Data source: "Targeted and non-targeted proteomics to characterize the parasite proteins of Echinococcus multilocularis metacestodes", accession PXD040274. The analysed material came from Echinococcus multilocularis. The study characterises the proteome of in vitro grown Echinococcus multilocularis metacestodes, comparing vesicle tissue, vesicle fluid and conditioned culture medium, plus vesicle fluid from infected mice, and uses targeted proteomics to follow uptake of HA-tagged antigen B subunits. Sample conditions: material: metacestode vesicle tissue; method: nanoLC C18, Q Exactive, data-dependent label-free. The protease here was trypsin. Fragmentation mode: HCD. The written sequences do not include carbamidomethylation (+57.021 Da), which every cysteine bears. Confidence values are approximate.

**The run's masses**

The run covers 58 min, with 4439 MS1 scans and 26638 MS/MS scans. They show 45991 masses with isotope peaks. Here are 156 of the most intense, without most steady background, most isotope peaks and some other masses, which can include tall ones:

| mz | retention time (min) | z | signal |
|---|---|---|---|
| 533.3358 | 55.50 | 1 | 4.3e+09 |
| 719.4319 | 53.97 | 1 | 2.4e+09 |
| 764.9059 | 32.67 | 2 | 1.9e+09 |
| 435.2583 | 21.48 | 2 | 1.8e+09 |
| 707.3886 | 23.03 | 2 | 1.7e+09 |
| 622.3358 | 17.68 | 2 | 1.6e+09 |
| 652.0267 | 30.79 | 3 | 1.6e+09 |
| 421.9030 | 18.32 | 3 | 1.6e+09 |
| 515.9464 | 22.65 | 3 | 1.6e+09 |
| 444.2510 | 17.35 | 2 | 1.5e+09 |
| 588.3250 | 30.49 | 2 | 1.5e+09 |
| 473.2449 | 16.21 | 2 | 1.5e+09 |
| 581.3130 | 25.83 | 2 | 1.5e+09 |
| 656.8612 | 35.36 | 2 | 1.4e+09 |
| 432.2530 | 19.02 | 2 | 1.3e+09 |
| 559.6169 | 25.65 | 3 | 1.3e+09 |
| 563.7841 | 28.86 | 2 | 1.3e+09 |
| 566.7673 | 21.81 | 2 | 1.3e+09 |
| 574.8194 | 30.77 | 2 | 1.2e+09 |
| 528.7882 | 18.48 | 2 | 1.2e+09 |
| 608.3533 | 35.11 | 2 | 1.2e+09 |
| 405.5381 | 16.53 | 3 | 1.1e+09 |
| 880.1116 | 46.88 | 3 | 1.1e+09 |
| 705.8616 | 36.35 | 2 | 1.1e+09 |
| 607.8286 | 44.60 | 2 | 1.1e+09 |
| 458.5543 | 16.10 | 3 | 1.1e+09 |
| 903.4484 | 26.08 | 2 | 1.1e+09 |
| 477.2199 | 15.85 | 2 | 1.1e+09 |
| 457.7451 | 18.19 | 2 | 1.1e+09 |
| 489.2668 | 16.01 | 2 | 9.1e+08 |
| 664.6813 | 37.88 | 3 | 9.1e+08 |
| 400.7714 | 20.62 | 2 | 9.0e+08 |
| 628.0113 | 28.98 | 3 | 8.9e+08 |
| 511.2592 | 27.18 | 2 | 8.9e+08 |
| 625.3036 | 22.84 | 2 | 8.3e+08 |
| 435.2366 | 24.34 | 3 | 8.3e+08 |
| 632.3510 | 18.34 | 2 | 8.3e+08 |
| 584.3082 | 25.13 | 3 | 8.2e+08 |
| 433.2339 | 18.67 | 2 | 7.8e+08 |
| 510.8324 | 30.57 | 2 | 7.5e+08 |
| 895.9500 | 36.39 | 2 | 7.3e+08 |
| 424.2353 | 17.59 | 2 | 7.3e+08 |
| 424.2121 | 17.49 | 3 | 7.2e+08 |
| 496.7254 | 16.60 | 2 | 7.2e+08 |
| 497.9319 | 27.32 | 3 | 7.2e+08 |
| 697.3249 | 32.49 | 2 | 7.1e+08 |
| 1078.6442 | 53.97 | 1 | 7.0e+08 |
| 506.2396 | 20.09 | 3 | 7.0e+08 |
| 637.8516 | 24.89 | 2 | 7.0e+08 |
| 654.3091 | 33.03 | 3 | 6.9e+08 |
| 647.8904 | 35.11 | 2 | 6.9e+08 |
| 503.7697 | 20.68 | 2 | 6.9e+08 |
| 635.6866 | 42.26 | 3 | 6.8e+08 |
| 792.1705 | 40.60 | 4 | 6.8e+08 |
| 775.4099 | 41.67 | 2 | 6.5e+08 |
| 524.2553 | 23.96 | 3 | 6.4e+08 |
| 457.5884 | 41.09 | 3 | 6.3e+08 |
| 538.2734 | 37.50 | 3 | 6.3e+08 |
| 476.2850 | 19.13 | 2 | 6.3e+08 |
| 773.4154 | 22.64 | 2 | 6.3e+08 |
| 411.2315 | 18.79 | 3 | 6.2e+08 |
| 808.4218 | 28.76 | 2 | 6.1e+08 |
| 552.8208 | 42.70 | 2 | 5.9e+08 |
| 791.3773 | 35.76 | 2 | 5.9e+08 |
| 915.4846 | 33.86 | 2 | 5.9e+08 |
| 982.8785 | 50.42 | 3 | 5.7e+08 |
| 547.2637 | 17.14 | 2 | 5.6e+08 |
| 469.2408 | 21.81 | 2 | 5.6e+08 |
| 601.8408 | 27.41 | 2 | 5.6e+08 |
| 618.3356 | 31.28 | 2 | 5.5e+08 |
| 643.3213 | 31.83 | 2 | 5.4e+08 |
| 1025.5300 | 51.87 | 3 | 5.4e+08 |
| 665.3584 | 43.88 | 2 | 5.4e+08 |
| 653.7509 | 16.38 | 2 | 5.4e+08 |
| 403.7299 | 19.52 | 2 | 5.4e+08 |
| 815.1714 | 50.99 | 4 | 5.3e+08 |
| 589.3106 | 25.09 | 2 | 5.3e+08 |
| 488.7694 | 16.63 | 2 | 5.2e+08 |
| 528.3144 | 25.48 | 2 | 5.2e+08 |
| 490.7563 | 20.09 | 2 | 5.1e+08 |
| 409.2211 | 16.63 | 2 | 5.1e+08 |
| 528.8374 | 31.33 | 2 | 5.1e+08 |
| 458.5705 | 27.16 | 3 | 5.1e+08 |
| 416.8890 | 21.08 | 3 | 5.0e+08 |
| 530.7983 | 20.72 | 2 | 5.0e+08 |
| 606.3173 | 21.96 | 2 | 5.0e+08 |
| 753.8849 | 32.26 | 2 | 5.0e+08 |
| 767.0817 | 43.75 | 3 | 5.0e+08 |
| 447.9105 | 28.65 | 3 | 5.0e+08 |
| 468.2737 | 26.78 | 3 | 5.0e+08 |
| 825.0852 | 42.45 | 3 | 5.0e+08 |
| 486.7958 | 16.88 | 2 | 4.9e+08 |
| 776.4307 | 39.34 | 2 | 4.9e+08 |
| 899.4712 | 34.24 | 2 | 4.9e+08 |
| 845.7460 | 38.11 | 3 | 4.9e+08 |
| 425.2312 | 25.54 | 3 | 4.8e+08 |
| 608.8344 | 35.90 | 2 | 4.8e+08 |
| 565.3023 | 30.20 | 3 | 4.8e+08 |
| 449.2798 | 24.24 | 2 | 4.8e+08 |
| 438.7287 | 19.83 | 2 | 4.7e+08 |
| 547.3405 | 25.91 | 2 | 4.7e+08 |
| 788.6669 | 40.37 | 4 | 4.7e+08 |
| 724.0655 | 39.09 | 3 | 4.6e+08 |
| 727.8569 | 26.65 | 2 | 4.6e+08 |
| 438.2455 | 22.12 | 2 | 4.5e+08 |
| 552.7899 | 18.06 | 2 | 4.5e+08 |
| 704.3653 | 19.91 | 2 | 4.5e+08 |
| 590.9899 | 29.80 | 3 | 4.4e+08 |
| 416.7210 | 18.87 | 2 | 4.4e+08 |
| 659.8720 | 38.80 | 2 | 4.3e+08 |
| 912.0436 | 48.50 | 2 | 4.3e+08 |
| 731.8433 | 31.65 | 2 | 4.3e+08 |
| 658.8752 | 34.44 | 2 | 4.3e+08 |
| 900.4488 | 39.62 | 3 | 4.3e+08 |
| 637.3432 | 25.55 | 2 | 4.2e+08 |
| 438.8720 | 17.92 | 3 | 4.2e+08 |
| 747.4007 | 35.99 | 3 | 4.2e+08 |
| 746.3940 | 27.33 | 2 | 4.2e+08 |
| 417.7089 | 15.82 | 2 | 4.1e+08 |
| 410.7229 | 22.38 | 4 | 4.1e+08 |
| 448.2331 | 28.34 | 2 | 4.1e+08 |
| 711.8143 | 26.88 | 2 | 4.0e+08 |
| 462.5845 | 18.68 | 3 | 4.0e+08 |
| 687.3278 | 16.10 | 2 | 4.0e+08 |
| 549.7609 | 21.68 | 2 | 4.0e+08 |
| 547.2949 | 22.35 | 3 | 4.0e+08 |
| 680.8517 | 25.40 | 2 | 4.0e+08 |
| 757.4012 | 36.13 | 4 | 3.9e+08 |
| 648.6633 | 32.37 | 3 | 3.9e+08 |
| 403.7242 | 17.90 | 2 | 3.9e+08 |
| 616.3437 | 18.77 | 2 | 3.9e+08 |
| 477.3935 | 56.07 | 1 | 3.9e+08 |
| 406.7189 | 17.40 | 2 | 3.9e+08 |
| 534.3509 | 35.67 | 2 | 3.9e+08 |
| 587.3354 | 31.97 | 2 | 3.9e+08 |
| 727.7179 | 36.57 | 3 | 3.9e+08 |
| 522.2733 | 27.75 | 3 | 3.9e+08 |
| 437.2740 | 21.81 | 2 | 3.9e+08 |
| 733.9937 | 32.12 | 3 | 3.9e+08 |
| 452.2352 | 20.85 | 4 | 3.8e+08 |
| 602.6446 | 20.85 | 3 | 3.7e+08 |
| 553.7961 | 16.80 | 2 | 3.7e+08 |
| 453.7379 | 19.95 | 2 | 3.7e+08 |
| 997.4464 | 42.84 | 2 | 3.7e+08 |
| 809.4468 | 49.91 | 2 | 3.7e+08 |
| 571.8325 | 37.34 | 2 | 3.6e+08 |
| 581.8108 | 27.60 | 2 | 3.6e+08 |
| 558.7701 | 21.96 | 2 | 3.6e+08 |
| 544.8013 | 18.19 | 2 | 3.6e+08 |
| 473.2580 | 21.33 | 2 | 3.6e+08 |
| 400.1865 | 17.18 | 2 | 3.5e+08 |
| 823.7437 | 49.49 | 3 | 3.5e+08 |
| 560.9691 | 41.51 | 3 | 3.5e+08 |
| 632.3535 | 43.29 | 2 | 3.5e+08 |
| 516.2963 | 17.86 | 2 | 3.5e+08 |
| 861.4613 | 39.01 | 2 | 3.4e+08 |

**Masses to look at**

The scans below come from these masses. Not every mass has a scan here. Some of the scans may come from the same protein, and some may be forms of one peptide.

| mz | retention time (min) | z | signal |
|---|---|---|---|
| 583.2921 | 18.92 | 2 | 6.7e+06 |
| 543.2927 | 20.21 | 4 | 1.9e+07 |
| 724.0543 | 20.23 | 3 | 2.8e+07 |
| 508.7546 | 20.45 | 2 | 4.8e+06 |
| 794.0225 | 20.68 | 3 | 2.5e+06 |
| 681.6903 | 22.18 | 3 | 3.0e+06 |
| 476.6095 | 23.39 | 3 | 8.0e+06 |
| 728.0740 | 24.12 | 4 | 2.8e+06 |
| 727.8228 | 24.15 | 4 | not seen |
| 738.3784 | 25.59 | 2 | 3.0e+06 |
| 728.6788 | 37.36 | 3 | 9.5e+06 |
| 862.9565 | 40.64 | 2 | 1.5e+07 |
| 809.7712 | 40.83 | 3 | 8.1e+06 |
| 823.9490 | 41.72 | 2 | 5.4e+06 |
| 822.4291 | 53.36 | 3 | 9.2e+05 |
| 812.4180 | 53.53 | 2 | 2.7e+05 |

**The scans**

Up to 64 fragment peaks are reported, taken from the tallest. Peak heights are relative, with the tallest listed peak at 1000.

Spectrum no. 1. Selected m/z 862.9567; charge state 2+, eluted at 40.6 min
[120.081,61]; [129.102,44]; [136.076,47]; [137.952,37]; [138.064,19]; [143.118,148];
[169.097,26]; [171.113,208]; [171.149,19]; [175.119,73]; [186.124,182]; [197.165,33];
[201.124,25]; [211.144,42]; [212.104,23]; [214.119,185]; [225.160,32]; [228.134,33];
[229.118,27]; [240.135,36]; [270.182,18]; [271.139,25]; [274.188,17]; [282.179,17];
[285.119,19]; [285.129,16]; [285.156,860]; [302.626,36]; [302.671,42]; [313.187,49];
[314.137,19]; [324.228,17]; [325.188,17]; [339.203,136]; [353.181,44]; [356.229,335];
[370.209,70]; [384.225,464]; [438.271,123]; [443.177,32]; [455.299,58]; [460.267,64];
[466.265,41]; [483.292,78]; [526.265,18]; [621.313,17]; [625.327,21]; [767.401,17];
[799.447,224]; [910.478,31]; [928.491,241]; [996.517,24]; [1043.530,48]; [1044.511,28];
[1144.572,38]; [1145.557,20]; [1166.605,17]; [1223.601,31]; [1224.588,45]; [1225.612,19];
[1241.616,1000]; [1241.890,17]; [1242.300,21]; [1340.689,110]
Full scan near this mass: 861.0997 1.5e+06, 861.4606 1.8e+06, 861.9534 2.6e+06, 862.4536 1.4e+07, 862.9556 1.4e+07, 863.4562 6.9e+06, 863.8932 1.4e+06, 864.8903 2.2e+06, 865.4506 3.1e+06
Peak labels: 175.119 [y1 +R]; 274.188 [y2 +V]; 460.267 [y3 +W]; 799.447 [y6 +PLE]; 928.491 [y7 +E]; 1144.572 [y9 +TD]; 1241.616 [y10 +P]; 621.313 [y10^2]; 1340.689 [y11 +V]; 171.113 [b2 +GI]; 285.156 [b3 +N]; 384.225 [b4 +V]; 483.292 [b5 +V]; 910.478 [y7-H2O]; 1223.601 [y10-H2O]; 1224.588 [y10-NH3]; 466.265 [b5-NH3]; 143.118 [a2]; 356.229 [a4]; 455.299 [a5]; 186.124 [internal NV-CO]; 211.144 [internal PL]; 214.119 [internal NV]; 228.134 [internal IN]; 313.187 [internal NVV]; 314.137 [internal PTD]; 443.177 [internal PTDE]; 526.265 [internal PLEW]
Possible sequences:
#1 GINVVPTDEPLEWVR with an M+1 precursor 0.99

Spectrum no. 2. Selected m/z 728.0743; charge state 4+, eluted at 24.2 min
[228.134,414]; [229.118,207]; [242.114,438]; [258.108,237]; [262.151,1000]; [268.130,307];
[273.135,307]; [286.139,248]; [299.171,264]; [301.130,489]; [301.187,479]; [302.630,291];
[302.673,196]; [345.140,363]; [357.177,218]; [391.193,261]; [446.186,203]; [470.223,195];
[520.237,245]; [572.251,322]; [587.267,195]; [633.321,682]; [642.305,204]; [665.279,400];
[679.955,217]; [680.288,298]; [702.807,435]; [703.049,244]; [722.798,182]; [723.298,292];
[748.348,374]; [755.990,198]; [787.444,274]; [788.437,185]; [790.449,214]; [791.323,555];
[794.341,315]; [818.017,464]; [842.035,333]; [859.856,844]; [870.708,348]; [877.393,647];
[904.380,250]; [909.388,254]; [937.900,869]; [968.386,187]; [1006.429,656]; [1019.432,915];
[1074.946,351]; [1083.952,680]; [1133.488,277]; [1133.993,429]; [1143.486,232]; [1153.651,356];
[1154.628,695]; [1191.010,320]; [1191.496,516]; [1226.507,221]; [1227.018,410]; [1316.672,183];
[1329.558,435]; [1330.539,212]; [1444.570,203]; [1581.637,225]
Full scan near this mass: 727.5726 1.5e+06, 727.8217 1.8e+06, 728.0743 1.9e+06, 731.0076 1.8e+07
Peak labels: 262.151 [y2 +SR]; 391.193 [y3 +E]; 520.237 [y4 +E]; 633.321 [y5 +L]; 748.348 [y6 +D]; 877.393 [y7 +E]; 1006.429 [y8 +E]; 1143.486 [y9 +H]; 572.251 [y9^2]; 1329.558 [y11 +GE]; 665.279 [y11^2]; 1444.570 [y12 +D]; 722.798 [y12^2]; 1581.637 [y13 +H]; 791.323 [y13^2]; 859.856 [y14^2 +H]; 909.388 [y15^2 +V]; 937.900 [y16^2 +G]; 1019.432 [y17^2 +Y]; 679.955 [y17^3]; 1083.952 [y18^2 +E]; 1133.488 [y19^2 +V]; 755.990 [y19^3]; 1191.010 [y20^2 +D]; 794.341 [y20^3]; 1226.507 [y21^2 +A]; 818.017 [y21^3]; 870.708 [y23^3 +SA]; 904.380 [y24^3 +T]; 702.807 [y25^4 +P]; 642.305 [b7]; 1074.946 [y18-H2O^2]; 229.118 [internal VE]; 258.108 [internal AAD]; 268.130 [internal PTS-H2O]; 286.139 [internal PTS]; 345.140 [internal SAAD]; 357.177 [internal PTSA]; 680.288 [y17^3 13C]; 723.298 [y12^2 13C]; 1133.993 [y19^2 13C]; 1227.018 [y21^2 13C]
Possible sequences:
#1 VPTSAADVEYGVHHDGEHEEDLEESR with an M+2 precursor 0.99

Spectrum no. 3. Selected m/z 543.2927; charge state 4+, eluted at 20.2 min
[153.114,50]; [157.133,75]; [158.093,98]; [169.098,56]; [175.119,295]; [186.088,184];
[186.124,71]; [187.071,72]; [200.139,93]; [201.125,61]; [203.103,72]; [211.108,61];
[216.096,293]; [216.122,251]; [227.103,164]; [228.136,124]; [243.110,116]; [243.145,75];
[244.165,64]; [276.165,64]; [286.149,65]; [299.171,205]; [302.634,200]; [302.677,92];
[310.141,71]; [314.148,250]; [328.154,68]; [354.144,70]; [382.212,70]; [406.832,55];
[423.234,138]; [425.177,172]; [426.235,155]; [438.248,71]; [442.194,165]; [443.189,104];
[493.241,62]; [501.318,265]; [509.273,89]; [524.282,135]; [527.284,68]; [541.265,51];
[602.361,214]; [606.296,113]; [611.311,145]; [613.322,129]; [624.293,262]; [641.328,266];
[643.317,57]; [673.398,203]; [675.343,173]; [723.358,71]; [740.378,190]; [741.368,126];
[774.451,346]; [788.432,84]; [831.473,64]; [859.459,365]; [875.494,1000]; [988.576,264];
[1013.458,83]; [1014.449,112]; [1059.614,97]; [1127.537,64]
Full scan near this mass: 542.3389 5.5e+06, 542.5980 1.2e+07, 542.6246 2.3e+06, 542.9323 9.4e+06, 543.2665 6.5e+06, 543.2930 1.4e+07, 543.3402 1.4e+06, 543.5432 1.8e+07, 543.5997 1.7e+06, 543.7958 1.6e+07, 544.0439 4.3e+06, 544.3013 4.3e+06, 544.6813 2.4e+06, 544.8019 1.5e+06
Peak labels: 175.119 [y1 +R]; 501.318 [y4 +PTK]; 602.361 [y5 +T]; 673.398 [y6 +A]; 774.451 [y7 +T]; 875.494 [y8 +T]; 438.248 [y8^2]; 988.576 [y9 +I]; 1059.614 [y10 +A]; 200.139 [b2 +KA]; 426.235 [b4 +PE]; 527.284 [b5 +T]; 641.328 [b6 +N]; 158.093 [y1-NH3]; 509.273 [b5-H2O]; 624.293 [b6-NH3]; 723.358 [b7-NH3]; 740.378 [b15-H2O^2]; 169.098 [internal AP]; 186.088 [internal AN]; 187.071 [internal EG]; 203.103 [internal TT]; 216.096 [internal TN]; 227.103 [internal PE]; 243.110 [internal GAN]; 299.171 [internal NAI]; 314.148 [internal GANA]; 442.194 [internal PETN]; 541.265 [internal PETNV]
Possible sequences:
#1 KAPETNVEGANAITTATPTKR 0.99
Probably co-isolated: AGENKLGTDESTFTR [z=3] - 276.165 [y2]; 423.234 [y3]; 524.282 [y4]; 611.311 [y5]; 1013.458 [y9]

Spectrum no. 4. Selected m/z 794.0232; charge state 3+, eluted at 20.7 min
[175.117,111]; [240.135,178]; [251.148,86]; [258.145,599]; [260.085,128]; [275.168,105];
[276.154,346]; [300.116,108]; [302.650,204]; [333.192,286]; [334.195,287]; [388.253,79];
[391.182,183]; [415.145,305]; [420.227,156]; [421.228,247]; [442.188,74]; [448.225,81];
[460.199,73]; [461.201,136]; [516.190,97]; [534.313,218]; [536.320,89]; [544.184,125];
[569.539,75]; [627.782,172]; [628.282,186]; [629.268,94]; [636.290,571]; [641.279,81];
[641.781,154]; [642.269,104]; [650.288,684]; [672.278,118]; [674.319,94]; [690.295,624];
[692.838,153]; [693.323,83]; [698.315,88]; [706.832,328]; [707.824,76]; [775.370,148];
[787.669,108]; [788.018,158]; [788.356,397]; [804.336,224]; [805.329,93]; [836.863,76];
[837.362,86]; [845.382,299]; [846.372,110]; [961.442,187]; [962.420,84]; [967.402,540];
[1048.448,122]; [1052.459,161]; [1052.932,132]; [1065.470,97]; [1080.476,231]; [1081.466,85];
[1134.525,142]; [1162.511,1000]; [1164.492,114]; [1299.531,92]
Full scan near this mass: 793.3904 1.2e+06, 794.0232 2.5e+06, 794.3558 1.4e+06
Peak labels: 276.154 [y2 +EK]; 391.182 [y3 +D]; 690.295 [y6 +PSD]; 804.336 [y7 +N]; 967.402 [y8 +Y]; 1080.476 [y9 +L]; 448.225 [b4]; 674.319 [b6 +PE]; 961.442 [b9 +ASE]; 1162.511 [b11 +SN]; 650.288 [b12^2 +H]; 706.832 [b13^2 +L]; 788.356 [b14^2 +Y]; 845.382 [b15^2 +N]; 1052.459 [b19^2]; 258.145 [y2-H2O]; 672.278 [y6-H2O]; 641.279 [b12-H2O^2]; 641.781 [b12-NH3^2]; 698.315 [b13-NH3^2]; 836.863 [b15-NH3^2]; 787.669 [precursor-H2O^3]; 788.018 [precursor-NH3^3]; 251.148 [internal HL]; 300.116 [internal PSD]; 415.145 [internal PSDD]; 544.184 [internal PSDDE]; 837.362 [b15-NH3^2 13C]
Possible sequences:
#1 AGYRPEASESNHLYNPSDDEK with an M+1 precursor 0.99

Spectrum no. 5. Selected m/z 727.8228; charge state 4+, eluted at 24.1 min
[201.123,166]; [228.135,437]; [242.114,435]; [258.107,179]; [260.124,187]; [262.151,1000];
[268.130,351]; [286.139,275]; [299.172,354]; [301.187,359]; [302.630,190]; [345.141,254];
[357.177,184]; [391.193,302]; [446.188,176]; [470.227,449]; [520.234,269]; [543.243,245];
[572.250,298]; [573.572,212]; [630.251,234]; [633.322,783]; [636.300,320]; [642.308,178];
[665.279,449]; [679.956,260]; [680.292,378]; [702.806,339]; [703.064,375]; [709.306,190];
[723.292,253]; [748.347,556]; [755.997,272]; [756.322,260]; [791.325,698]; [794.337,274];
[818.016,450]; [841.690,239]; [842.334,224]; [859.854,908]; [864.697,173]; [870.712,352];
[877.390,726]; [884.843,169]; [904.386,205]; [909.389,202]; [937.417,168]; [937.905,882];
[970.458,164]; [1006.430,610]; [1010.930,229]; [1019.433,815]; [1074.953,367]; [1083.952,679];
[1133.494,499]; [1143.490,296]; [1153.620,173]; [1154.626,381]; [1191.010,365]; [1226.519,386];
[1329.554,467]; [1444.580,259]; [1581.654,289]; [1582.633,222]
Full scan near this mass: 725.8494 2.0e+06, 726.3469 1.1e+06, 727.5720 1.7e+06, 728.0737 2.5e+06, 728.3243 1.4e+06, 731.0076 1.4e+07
Peak labels: 262.151 [y2 +SR]; 391.193 [y3 +E]; 520.234 [y4 +E]; 633.322 [y5 +L]; 748.347 [y6 +D]; 877.390 [y7 +E]; 1006.430 [y8 +E]; 1143.490 [y9 +H]; 572.250 [y9^2]; 1329.554 [y11 +GE]; 665.279 [y11^2]; 1444.580 [y12 +D]; 1581.654 [y13 +H]; 791.325 [y13^2]; 859.854 [y14^2 +H]; 573.572 [y14^3]; 909.389 [y15^2 +V]; 937.905 [y16^2 +G]; 1019.433 [y17^2 +Y]; 679.956 [y17^3]; 1083.952 [y18^2 +E]; 1133.494 [y19^2 +V]; 755.997 [y19^3]; 1191.010 [y20^2 +D]; 794.337 [y20^3]; 1226.519 [y21^2 +A]; 818.016 [y21^3]; 841.690 [y22^3 +A]; 870.712 [y23^3 +S]; 904.386 [y24^3 +T]; 702.806 [y25^4 +P]; 642.308 [b7]; 1010.930 [y17-NH3^2]; 1074.953 [y18-H2O^2]; 242.114 [internal TSA-H2O]; 258.107 [internal AAD]; 260.124 [internal TSA]; 268.130 [internal PTS-H2O]; 286.139 [internal PTS]; 345.141 [internal SAAD]; 357.177 [internal PTSA]; 543.243 [internal PTSAAD]; 680.292 [y17^3 13C]
Possible sequences:
#1 VPTSAADVEYGVHHDGEHEEDLEESR with an M+1 precursor 0.99

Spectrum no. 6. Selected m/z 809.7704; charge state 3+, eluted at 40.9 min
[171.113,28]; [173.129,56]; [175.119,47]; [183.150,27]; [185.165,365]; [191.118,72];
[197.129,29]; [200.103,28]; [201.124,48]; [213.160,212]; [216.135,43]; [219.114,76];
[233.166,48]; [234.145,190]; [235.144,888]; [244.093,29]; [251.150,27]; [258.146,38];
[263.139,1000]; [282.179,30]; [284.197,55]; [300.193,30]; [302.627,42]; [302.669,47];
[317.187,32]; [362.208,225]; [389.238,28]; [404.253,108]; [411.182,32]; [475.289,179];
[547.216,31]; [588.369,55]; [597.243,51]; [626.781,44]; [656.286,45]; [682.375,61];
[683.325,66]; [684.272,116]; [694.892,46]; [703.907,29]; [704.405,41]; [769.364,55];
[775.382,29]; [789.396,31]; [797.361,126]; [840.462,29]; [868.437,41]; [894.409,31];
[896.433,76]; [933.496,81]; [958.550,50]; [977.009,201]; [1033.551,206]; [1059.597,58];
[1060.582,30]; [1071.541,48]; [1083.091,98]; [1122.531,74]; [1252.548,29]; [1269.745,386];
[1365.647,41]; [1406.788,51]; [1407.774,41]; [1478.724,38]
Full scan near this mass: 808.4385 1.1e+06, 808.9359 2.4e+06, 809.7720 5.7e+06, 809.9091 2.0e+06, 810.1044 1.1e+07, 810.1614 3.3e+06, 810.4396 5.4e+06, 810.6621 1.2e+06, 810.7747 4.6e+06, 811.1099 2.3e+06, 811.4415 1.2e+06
Peak labels: 234.145 [y2 +SK]; 404.253 [y4 +GI]; 588.369 [y6 +IA]; 958.550 [y10]; 1059.597 [y11 +T]; 1269.745 [y13 +PI]; 1406.788 [y14 +H]; 703.907 [y14^2]; 840.462 [y16^2 +CL]; 933.496 [y18^2 +GE]; 1033.551 [y20^2 +LS]; 1083.091 [y21^2 +V]; 263.139 [b2 +VY]; 362.208 [b3 +V]; 475.289 [b4 +L]; 977.009 [b18^2]; 216.135 [y2-H2O]; 694.892 [y14-H2O^2]; 235.144 [a2]; 171.113 [internal GI]; 173.129 [internal LS-CO]; 185.165 [internal VL-CO]; 201.124 [internal LS]; 213.160 [internal VL]; 251.150 [internal LH]; 258.146 [internal LSG]; 282.179 [internal VLS-H2O]; 300.193 [internal VLS]; 411.182 [internal CLH]; 704.405 [y14^2 13C]
Possible sequences:
#1 VYVLSGECLHPITGEALIAGISK 0.99

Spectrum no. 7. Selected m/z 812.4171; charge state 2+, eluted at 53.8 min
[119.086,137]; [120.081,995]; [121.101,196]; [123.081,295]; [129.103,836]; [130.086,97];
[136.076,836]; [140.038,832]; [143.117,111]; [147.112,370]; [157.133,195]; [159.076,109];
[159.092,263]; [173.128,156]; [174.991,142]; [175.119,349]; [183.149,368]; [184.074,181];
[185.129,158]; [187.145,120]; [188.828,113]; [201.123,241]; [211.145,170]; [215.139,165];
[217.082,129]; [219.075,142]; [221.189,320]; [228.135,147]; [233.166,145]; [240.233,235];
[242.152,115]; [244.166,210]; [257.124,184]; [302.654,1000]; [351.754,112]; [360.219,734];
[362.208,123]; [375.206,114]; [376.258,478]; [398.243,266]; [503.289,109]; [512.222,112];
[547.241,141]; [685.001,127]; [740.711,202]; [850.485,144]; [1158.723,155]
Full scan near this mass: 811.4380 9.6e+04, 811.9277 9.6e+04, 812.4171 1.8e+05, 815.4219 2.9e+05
Peak labels: no ion series assigned
Possible sequences: unknown

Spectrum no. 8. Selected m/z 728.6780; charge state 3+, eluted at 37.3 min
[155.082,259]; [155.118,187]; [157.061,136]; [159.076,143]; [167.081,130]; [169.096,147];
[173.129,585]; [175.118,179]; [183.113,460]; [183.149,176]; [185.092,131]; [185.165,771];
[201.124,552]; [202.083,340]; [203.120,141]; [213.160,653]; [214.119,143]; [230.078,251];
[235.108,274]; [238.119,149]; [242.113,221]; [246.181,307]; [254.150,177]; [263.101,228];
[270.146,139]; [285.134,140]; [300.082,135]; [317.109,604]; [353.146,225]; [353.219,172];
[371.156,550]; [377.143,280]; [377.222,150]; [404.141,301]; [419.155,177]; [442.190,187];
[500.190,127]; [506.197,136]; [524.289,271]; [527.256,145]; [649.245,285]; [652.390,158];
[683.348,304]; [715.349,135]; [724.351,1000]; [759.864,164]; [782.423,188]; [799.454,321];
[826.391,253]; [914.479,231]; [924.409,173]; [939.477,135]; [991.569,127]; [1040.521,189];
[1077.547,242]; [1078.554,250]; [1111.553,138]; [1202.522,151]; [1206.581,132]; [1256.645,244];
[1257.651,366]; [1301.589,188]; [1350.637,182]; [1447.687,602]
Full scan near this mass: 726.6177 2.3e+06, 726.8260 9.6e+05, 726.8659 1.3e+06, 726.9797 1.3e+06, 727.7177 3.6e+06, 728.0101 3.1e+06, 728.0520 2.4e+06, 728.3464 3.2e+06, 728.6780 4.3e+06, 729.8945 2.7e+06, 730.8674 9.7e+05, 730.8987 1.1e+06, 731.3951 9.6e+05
Peak labels: no ion series assigned
Possible sequences: none found

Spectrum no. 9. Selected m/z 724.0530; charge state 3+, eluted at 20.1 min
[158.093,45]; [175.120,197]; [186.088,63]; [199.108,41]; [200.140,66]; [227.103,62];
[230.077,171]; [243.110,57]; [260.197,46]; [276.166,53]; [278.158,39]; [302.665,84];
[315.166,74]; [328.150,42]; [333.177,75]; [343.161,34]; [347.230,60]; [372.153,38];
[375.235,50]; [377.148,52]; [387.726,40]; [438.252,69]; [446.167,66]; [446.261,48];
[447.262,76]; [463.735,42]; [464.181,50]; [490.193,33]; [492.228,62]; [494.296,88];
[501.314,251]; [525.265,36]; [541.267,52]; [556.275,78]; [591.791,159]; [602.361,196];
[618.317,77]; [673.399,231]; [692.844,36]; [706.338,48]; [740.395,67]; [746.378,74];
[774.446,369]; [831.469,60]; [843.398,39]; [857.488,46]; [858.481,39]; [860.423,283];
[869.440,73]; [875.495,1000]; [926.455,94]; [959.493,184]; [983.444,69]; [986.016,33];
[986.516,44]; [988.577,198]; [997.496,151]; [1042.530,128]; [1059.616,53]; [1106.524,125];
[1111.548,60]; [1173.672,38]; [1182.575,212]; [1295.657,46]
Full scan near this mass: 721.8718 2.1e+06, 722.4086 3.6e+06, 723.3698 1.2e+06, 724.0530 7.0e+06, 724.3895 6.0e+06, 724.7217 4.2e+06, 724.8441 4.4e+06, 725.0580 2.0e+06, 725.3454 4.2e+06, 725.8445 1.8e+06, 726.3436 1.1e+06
Same neutral mass as scan 3, in a different charge state and at about the same time. Recurring here: that scan's y4, y5, y6, y7, y8, y8^2, y9 and y10.
Peak labels: 175.120 [y1 +R]; 501.314 [y4 +PTK]; 602.361 [y5 +T]; 673.399 [y6 +A]; 774.446 [y7 +T]; 387.726 [y7^2]; 875.495 [y8 +T]; 438.252 [y8^2]; 988.577 [y9 +I]; 1059.616 [y10 +A]; 1173.672 [y11 +N]; 986.016 [y19^2]; 200.140 [b2 +KA]; 740.395 [b7]; 869.440 [b8 +E]; 926.455 [b9 +G]; 463.735 [b9^2]; 997.496 [b10 +A]; 1111.548 [b11 +N]; 556.275 [b11^2]; 1182.575 [b12 +A]; 591.791 [b12^2]; 1295.657 [b13 +I]; 158.093 [y1-NH3]; 857.488 [y8-H2O]; 186.088 [internal AN]; 199.108 [internal TP]; 227.103 [internal PE]; 243.110 [internal GAN]; 315.166 [internal TNV]; 328.150 [internal PET]; 343.161 [internal NVE]; 372.153 [internal EGAN]; 986.516 [y19^2 13C]
Possible sequences:
#1 KAPETNVEGANAITTATPTKR 0.99

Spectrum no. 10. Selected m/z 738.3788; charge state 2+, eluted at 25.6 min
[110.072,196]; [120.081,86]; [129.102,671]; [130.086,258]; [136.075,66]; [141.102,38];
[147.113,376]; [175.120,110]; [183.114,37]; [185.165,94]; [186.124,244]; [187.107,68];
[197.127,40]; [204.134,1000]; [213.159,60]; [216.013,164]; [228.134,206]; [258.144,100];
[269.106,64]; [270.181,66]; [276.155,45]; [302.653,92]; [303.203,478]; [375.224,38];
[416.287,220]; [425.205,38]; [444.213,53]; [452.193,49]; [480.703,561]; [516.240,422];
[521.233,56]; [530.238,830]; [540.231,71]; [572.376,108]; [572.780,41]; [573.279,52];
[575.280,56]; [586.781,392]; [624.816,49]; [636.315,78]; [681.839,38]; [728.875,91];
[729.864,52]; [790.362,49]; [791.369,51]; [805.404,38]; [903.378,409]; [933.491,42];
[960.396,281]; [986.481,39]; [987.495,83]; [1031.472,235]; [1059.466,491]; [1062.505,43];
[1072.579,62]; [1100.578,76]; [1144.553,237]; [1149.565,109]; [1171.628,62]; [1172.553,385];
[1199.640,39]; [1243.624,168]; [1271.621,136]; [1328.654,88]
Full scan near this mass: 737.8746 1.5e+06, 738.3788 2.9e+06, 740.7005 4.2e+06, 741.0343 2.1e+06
Peak labels: 147.113 [y1 +K]; 204.134 [y2 +G]; 303.203 [y3 +V]; 416.287 [y4 +L]; 572.376 [y6 +GV]; 269.106 [b2 +HM]; 425.205 [b3 +R]; 540.231 [b4 +D]; 903.378 [b7 +FTD]; 452.193 [b7^2]; 960.396 [b8 +G]; 480.703 [b8^2]; 1059.466 [b9 +V]; 530.238 [b9^2]; 1172.553 [b10 +L]; 586.781 [b10^2]; 1271.621 [b11 +V]; 636.315 [b11^2]; 129.102 [y1-H2O]; 130.086 [y1-NH3]; 186.124 [y2-H2O]; 187.107 [y2-NH3]; 521.233 [b9-H2O^2]; 1031.472 [a9]; 1144.553 [a10]; 1243.624 [a11]; 728.875 [precursor-H2O^2]; 185.165 [internal VL-CO]; 213.159 [internal VL]; 270.181 [internal GVL]; 110.072 [Imm-H]; 120.081 [Imm-F]
Possible sequences:
#1 HMRDFTDGVLVGK with an M+1 precursor 0.90

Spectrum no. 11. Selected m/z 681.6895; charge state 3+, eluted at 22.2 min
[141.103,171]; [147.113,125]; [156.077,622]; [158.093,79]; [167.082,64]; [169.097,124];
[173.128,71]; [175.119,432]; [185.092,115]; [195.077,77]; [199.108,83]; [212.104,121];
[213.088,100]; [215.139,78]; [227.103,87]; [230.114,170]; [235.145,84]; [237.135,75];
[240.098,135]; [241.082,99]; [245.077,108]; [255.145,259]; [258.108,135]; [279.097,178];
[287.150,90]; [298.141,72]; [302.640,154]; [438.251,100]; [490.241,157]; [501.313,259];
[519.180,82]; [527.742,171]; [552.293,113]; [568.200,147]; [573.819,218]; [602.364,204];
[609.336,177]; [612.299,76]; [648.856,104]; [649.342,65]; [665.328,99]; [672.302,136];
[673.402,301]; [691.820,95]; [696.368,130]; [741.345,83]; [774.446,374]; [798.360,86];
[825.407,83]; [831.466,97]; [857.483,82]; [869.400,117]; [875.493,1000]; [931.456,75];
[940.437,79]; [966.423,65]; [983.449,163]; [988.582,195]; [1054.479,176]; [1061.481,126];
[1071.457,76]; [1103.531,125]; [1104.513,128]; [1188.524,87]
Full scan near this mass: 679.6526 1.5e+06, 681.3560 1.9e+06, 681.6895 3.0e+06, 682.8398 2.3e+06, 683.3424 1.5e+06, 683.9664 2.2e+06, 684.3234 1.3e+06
Peak labels: 175.119 [y1 +R]; 501.313 [y4 +PTK]; 602.364 [y5 +T]; 673.402 [y6 +A]; 774.446 [y7 +T]; 875.493 [y8 +T]; 438.251 [y8^2]; 988.582 [y9 +I]; 169.097 [b2 +AP]; 298.141 [b3 +E]; 612.299 [b6 +TNV]; 741.345 [b7 +E]; 798.360 [b8 +G]; 869.400 [b9 +A]; 983.449 [b10 +N]; 1054.479 [b11 +A]; 158.093 [y1-NH3]; 857.483 [y8-H2O]; 966.423 [b10-NH3]; 141.103 [a2]; 199.108 [internal TP]; 215.139 [internal IT]; 227.103 [internal PE]; 240.098 [internal EGA-H2O]; 258.108 [internal EGA]
Possible sequences:
#1 APETNVEGANAITTATPTKR with an M+1 precursor 0.98

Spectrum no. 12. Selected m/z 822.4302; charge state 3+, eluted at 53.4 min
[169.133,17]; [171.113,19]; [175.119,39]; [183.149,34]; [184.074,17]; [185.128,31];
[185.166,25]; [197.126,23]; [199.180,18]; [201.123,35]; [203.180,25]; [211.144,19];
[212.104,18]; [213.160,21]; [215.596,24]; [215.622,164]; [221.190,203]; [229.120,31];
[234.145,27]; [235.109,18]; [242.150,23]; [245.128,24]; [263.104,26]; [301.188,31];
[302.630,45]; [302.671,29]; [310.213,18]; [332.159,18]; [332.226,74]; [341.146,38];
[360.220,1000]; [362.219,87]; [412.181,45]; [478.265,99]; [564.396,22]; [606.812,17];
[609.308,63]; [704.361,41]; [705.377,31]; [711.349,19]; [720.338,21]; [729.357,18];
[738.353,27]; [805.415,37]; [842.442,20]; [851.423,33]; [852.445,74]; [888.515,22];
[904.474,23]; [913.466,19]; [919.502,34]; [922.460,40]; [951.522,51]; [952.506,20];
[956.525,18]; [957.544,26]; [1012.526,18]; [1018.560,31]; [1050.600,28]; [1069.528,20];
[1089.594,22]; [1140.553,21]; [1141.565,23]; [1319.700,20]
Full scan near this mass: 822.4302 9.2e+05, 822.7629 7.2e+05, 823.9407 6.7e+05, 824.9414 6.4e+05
Peak labels: 234.145 [y2 +SK]; 478.265 [y4 +PF]; 609.308 [y5 +M]; 738.353 [y6 +E]; 851.423 [y7 +L]; 922.460 [y8 +A]; 1069.528 [y9 +F]; 1018.560 [y18^2]; 729.357 [b6]; 842.442 [b7 +L]; 913.466 [b8 +A]; 720.338 [y6-H2O]; 904.474 [y8-H2O]; 341.146 [b3-H2O]; 412.181 [b4-H2O]; 711.349 [b6-H2O]
Possible sequences:
#1 ETQALWLAVEALAFALEMPFSK 0.99

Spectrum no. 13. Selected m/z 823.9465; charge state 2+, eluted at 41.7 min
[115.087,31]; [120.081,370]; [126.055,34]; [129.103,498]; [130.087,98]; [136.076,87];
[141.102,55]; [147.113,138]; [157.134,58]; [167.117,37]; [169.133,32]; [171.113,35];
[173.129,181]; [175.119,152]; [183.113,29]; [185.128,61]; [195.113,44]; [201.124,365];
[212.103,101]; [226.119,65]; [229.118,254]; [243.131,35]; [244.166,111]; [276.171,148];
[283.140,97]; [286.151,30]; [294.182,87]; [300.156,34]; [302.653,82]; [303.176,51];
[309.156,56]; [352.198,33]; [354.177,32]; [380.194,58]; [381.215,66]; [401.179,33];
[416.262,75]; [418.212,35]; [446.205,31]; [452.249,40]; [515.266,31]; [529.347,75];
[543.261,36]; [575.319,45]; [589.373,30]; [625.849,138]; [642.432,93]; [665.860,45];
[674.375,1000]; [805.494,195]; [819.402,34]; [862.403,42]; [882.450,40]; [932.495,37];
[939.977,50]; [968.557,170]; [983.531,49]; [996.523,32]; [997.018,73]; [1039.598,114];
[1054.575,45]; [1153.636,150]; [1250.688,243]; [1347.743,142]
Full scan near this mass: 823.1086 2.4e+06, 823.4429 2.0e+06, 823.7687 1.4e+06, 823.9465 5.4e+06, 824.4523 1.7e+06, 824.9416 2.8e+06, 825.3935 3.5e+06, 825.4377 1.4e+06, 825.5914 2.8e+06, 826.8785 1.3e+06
Peak labels: 175.119 [y1 +R]; 303.176 [y2 +Q]; 416.262 [y3 +I]; 529.347 [y4 +I]; 642.432 [y5 +L]; 805.494 [y6 +Y]; 968.557 [y7 +Y]; 1039.598 [y8 +A]; 1153.636 [y9 +N]; 1250.688 [y10 +P]; 625.849 [y10^2]; 1347.743 [y11 +P]; 674.375 [y11^2]; 229.118 [b2 +DL]; 300.156 [b3 +A]; 286.151 [y2-NH3]; 665.860 [y11-NH3^2]; 201.124 [a2]; 157.134 [internal LA-CO]; 167.117 [internal PP-CO]; 185.128 [internal LA]; 195.113 [internal PP]; 212.103 [internal PN]; 283.140 [internal PNA]; 309.156 [internal PPN]; 380.194 [internal APPN]; 446.205 [internal PNAY]; 136.076 [Imm-Y]
Possible sequences:
#1 DLAPPNAYYLIIQR 0.99

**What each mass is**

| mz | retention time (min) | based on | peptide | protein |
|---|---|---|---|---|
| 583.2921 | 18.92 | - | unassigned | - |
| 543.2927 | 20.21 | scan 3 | KAPETNVEGANAITTATPTKR | Microtubule associated protein 1S (A0A068XZZ3) |
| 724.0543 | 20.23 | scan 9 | KAPETNVEGANAITTATPTKR | Microtubule associated protein 1S (A0A068XZZ3) |
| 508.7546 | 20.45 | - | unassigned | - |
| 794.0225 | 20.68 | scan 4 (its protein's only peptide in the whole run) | AGYRPEASESNHLYNPSDDEK with an M+1 precursor | Ferric chelate reductase (A0A068XYT4) (rests on one peptide) |
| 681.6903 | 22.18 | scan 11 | APETNVEGANAITTATPTKR with an M+1 precursor | Microtubule associated protein 1S (A0A068XZZ3) |
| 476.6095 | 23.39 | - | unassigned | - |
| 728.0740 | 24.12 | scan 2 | VPTSAADVEYGVHHDGEHEEDLEESR with an M+2 precursor | Microtubule associated protein 1S (A0A068XZZ3) |
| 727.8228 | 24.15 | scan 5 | VPTSAADVEYGVHHDGEHEEDLEESR with an M+1 precursor | Microtubule associated protein 1S (A0A068XZZ3) |
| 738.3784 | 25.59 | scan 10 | HMRDFTDGVLVGK with an M+1 precursor | PGI |
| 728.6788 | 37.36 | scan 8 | unassigned | - |
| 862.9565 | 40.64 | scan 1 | GINVVPTDEPLEWVR with an M+1 precursor | Microtubule associated protein 1S (A0A068XZZ3) |
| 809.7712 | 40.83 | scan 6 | VYVLSGECLHPITGEALIAGISK | Microtubule associated protein 1S (A0A068XZZ3) |
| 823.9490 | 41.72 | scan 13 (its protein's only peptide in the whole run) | DLAPPNAYYLIIQR | Ferric chelate reductase (A0A068XYT4) (rests on one peptide) |
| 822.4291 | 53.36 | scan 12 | ETQALWLAVEALAFALEMPFSK | MICOS complex subunit MIC60 (A0A068Y803) |
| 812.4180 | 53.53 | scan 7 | unassigned | - |

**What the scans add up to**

- Scans 1, 2, 3, 5, 6, 9 and 11: 5 peptides of Microtubule associated protein 1S (EmuJ_000346700, A0A068XZZ3). These scans cover residues 467-487, 1060-1085, 1812-1834 and 1854-1868 of its 1946 residues.
- Scans 4 and 13: 2 peptides of Ferric chelate reductase (EmuJ_000487700, A0A068XYT4). These scans cover residues 105-125 and 164-177 of its 484 residues.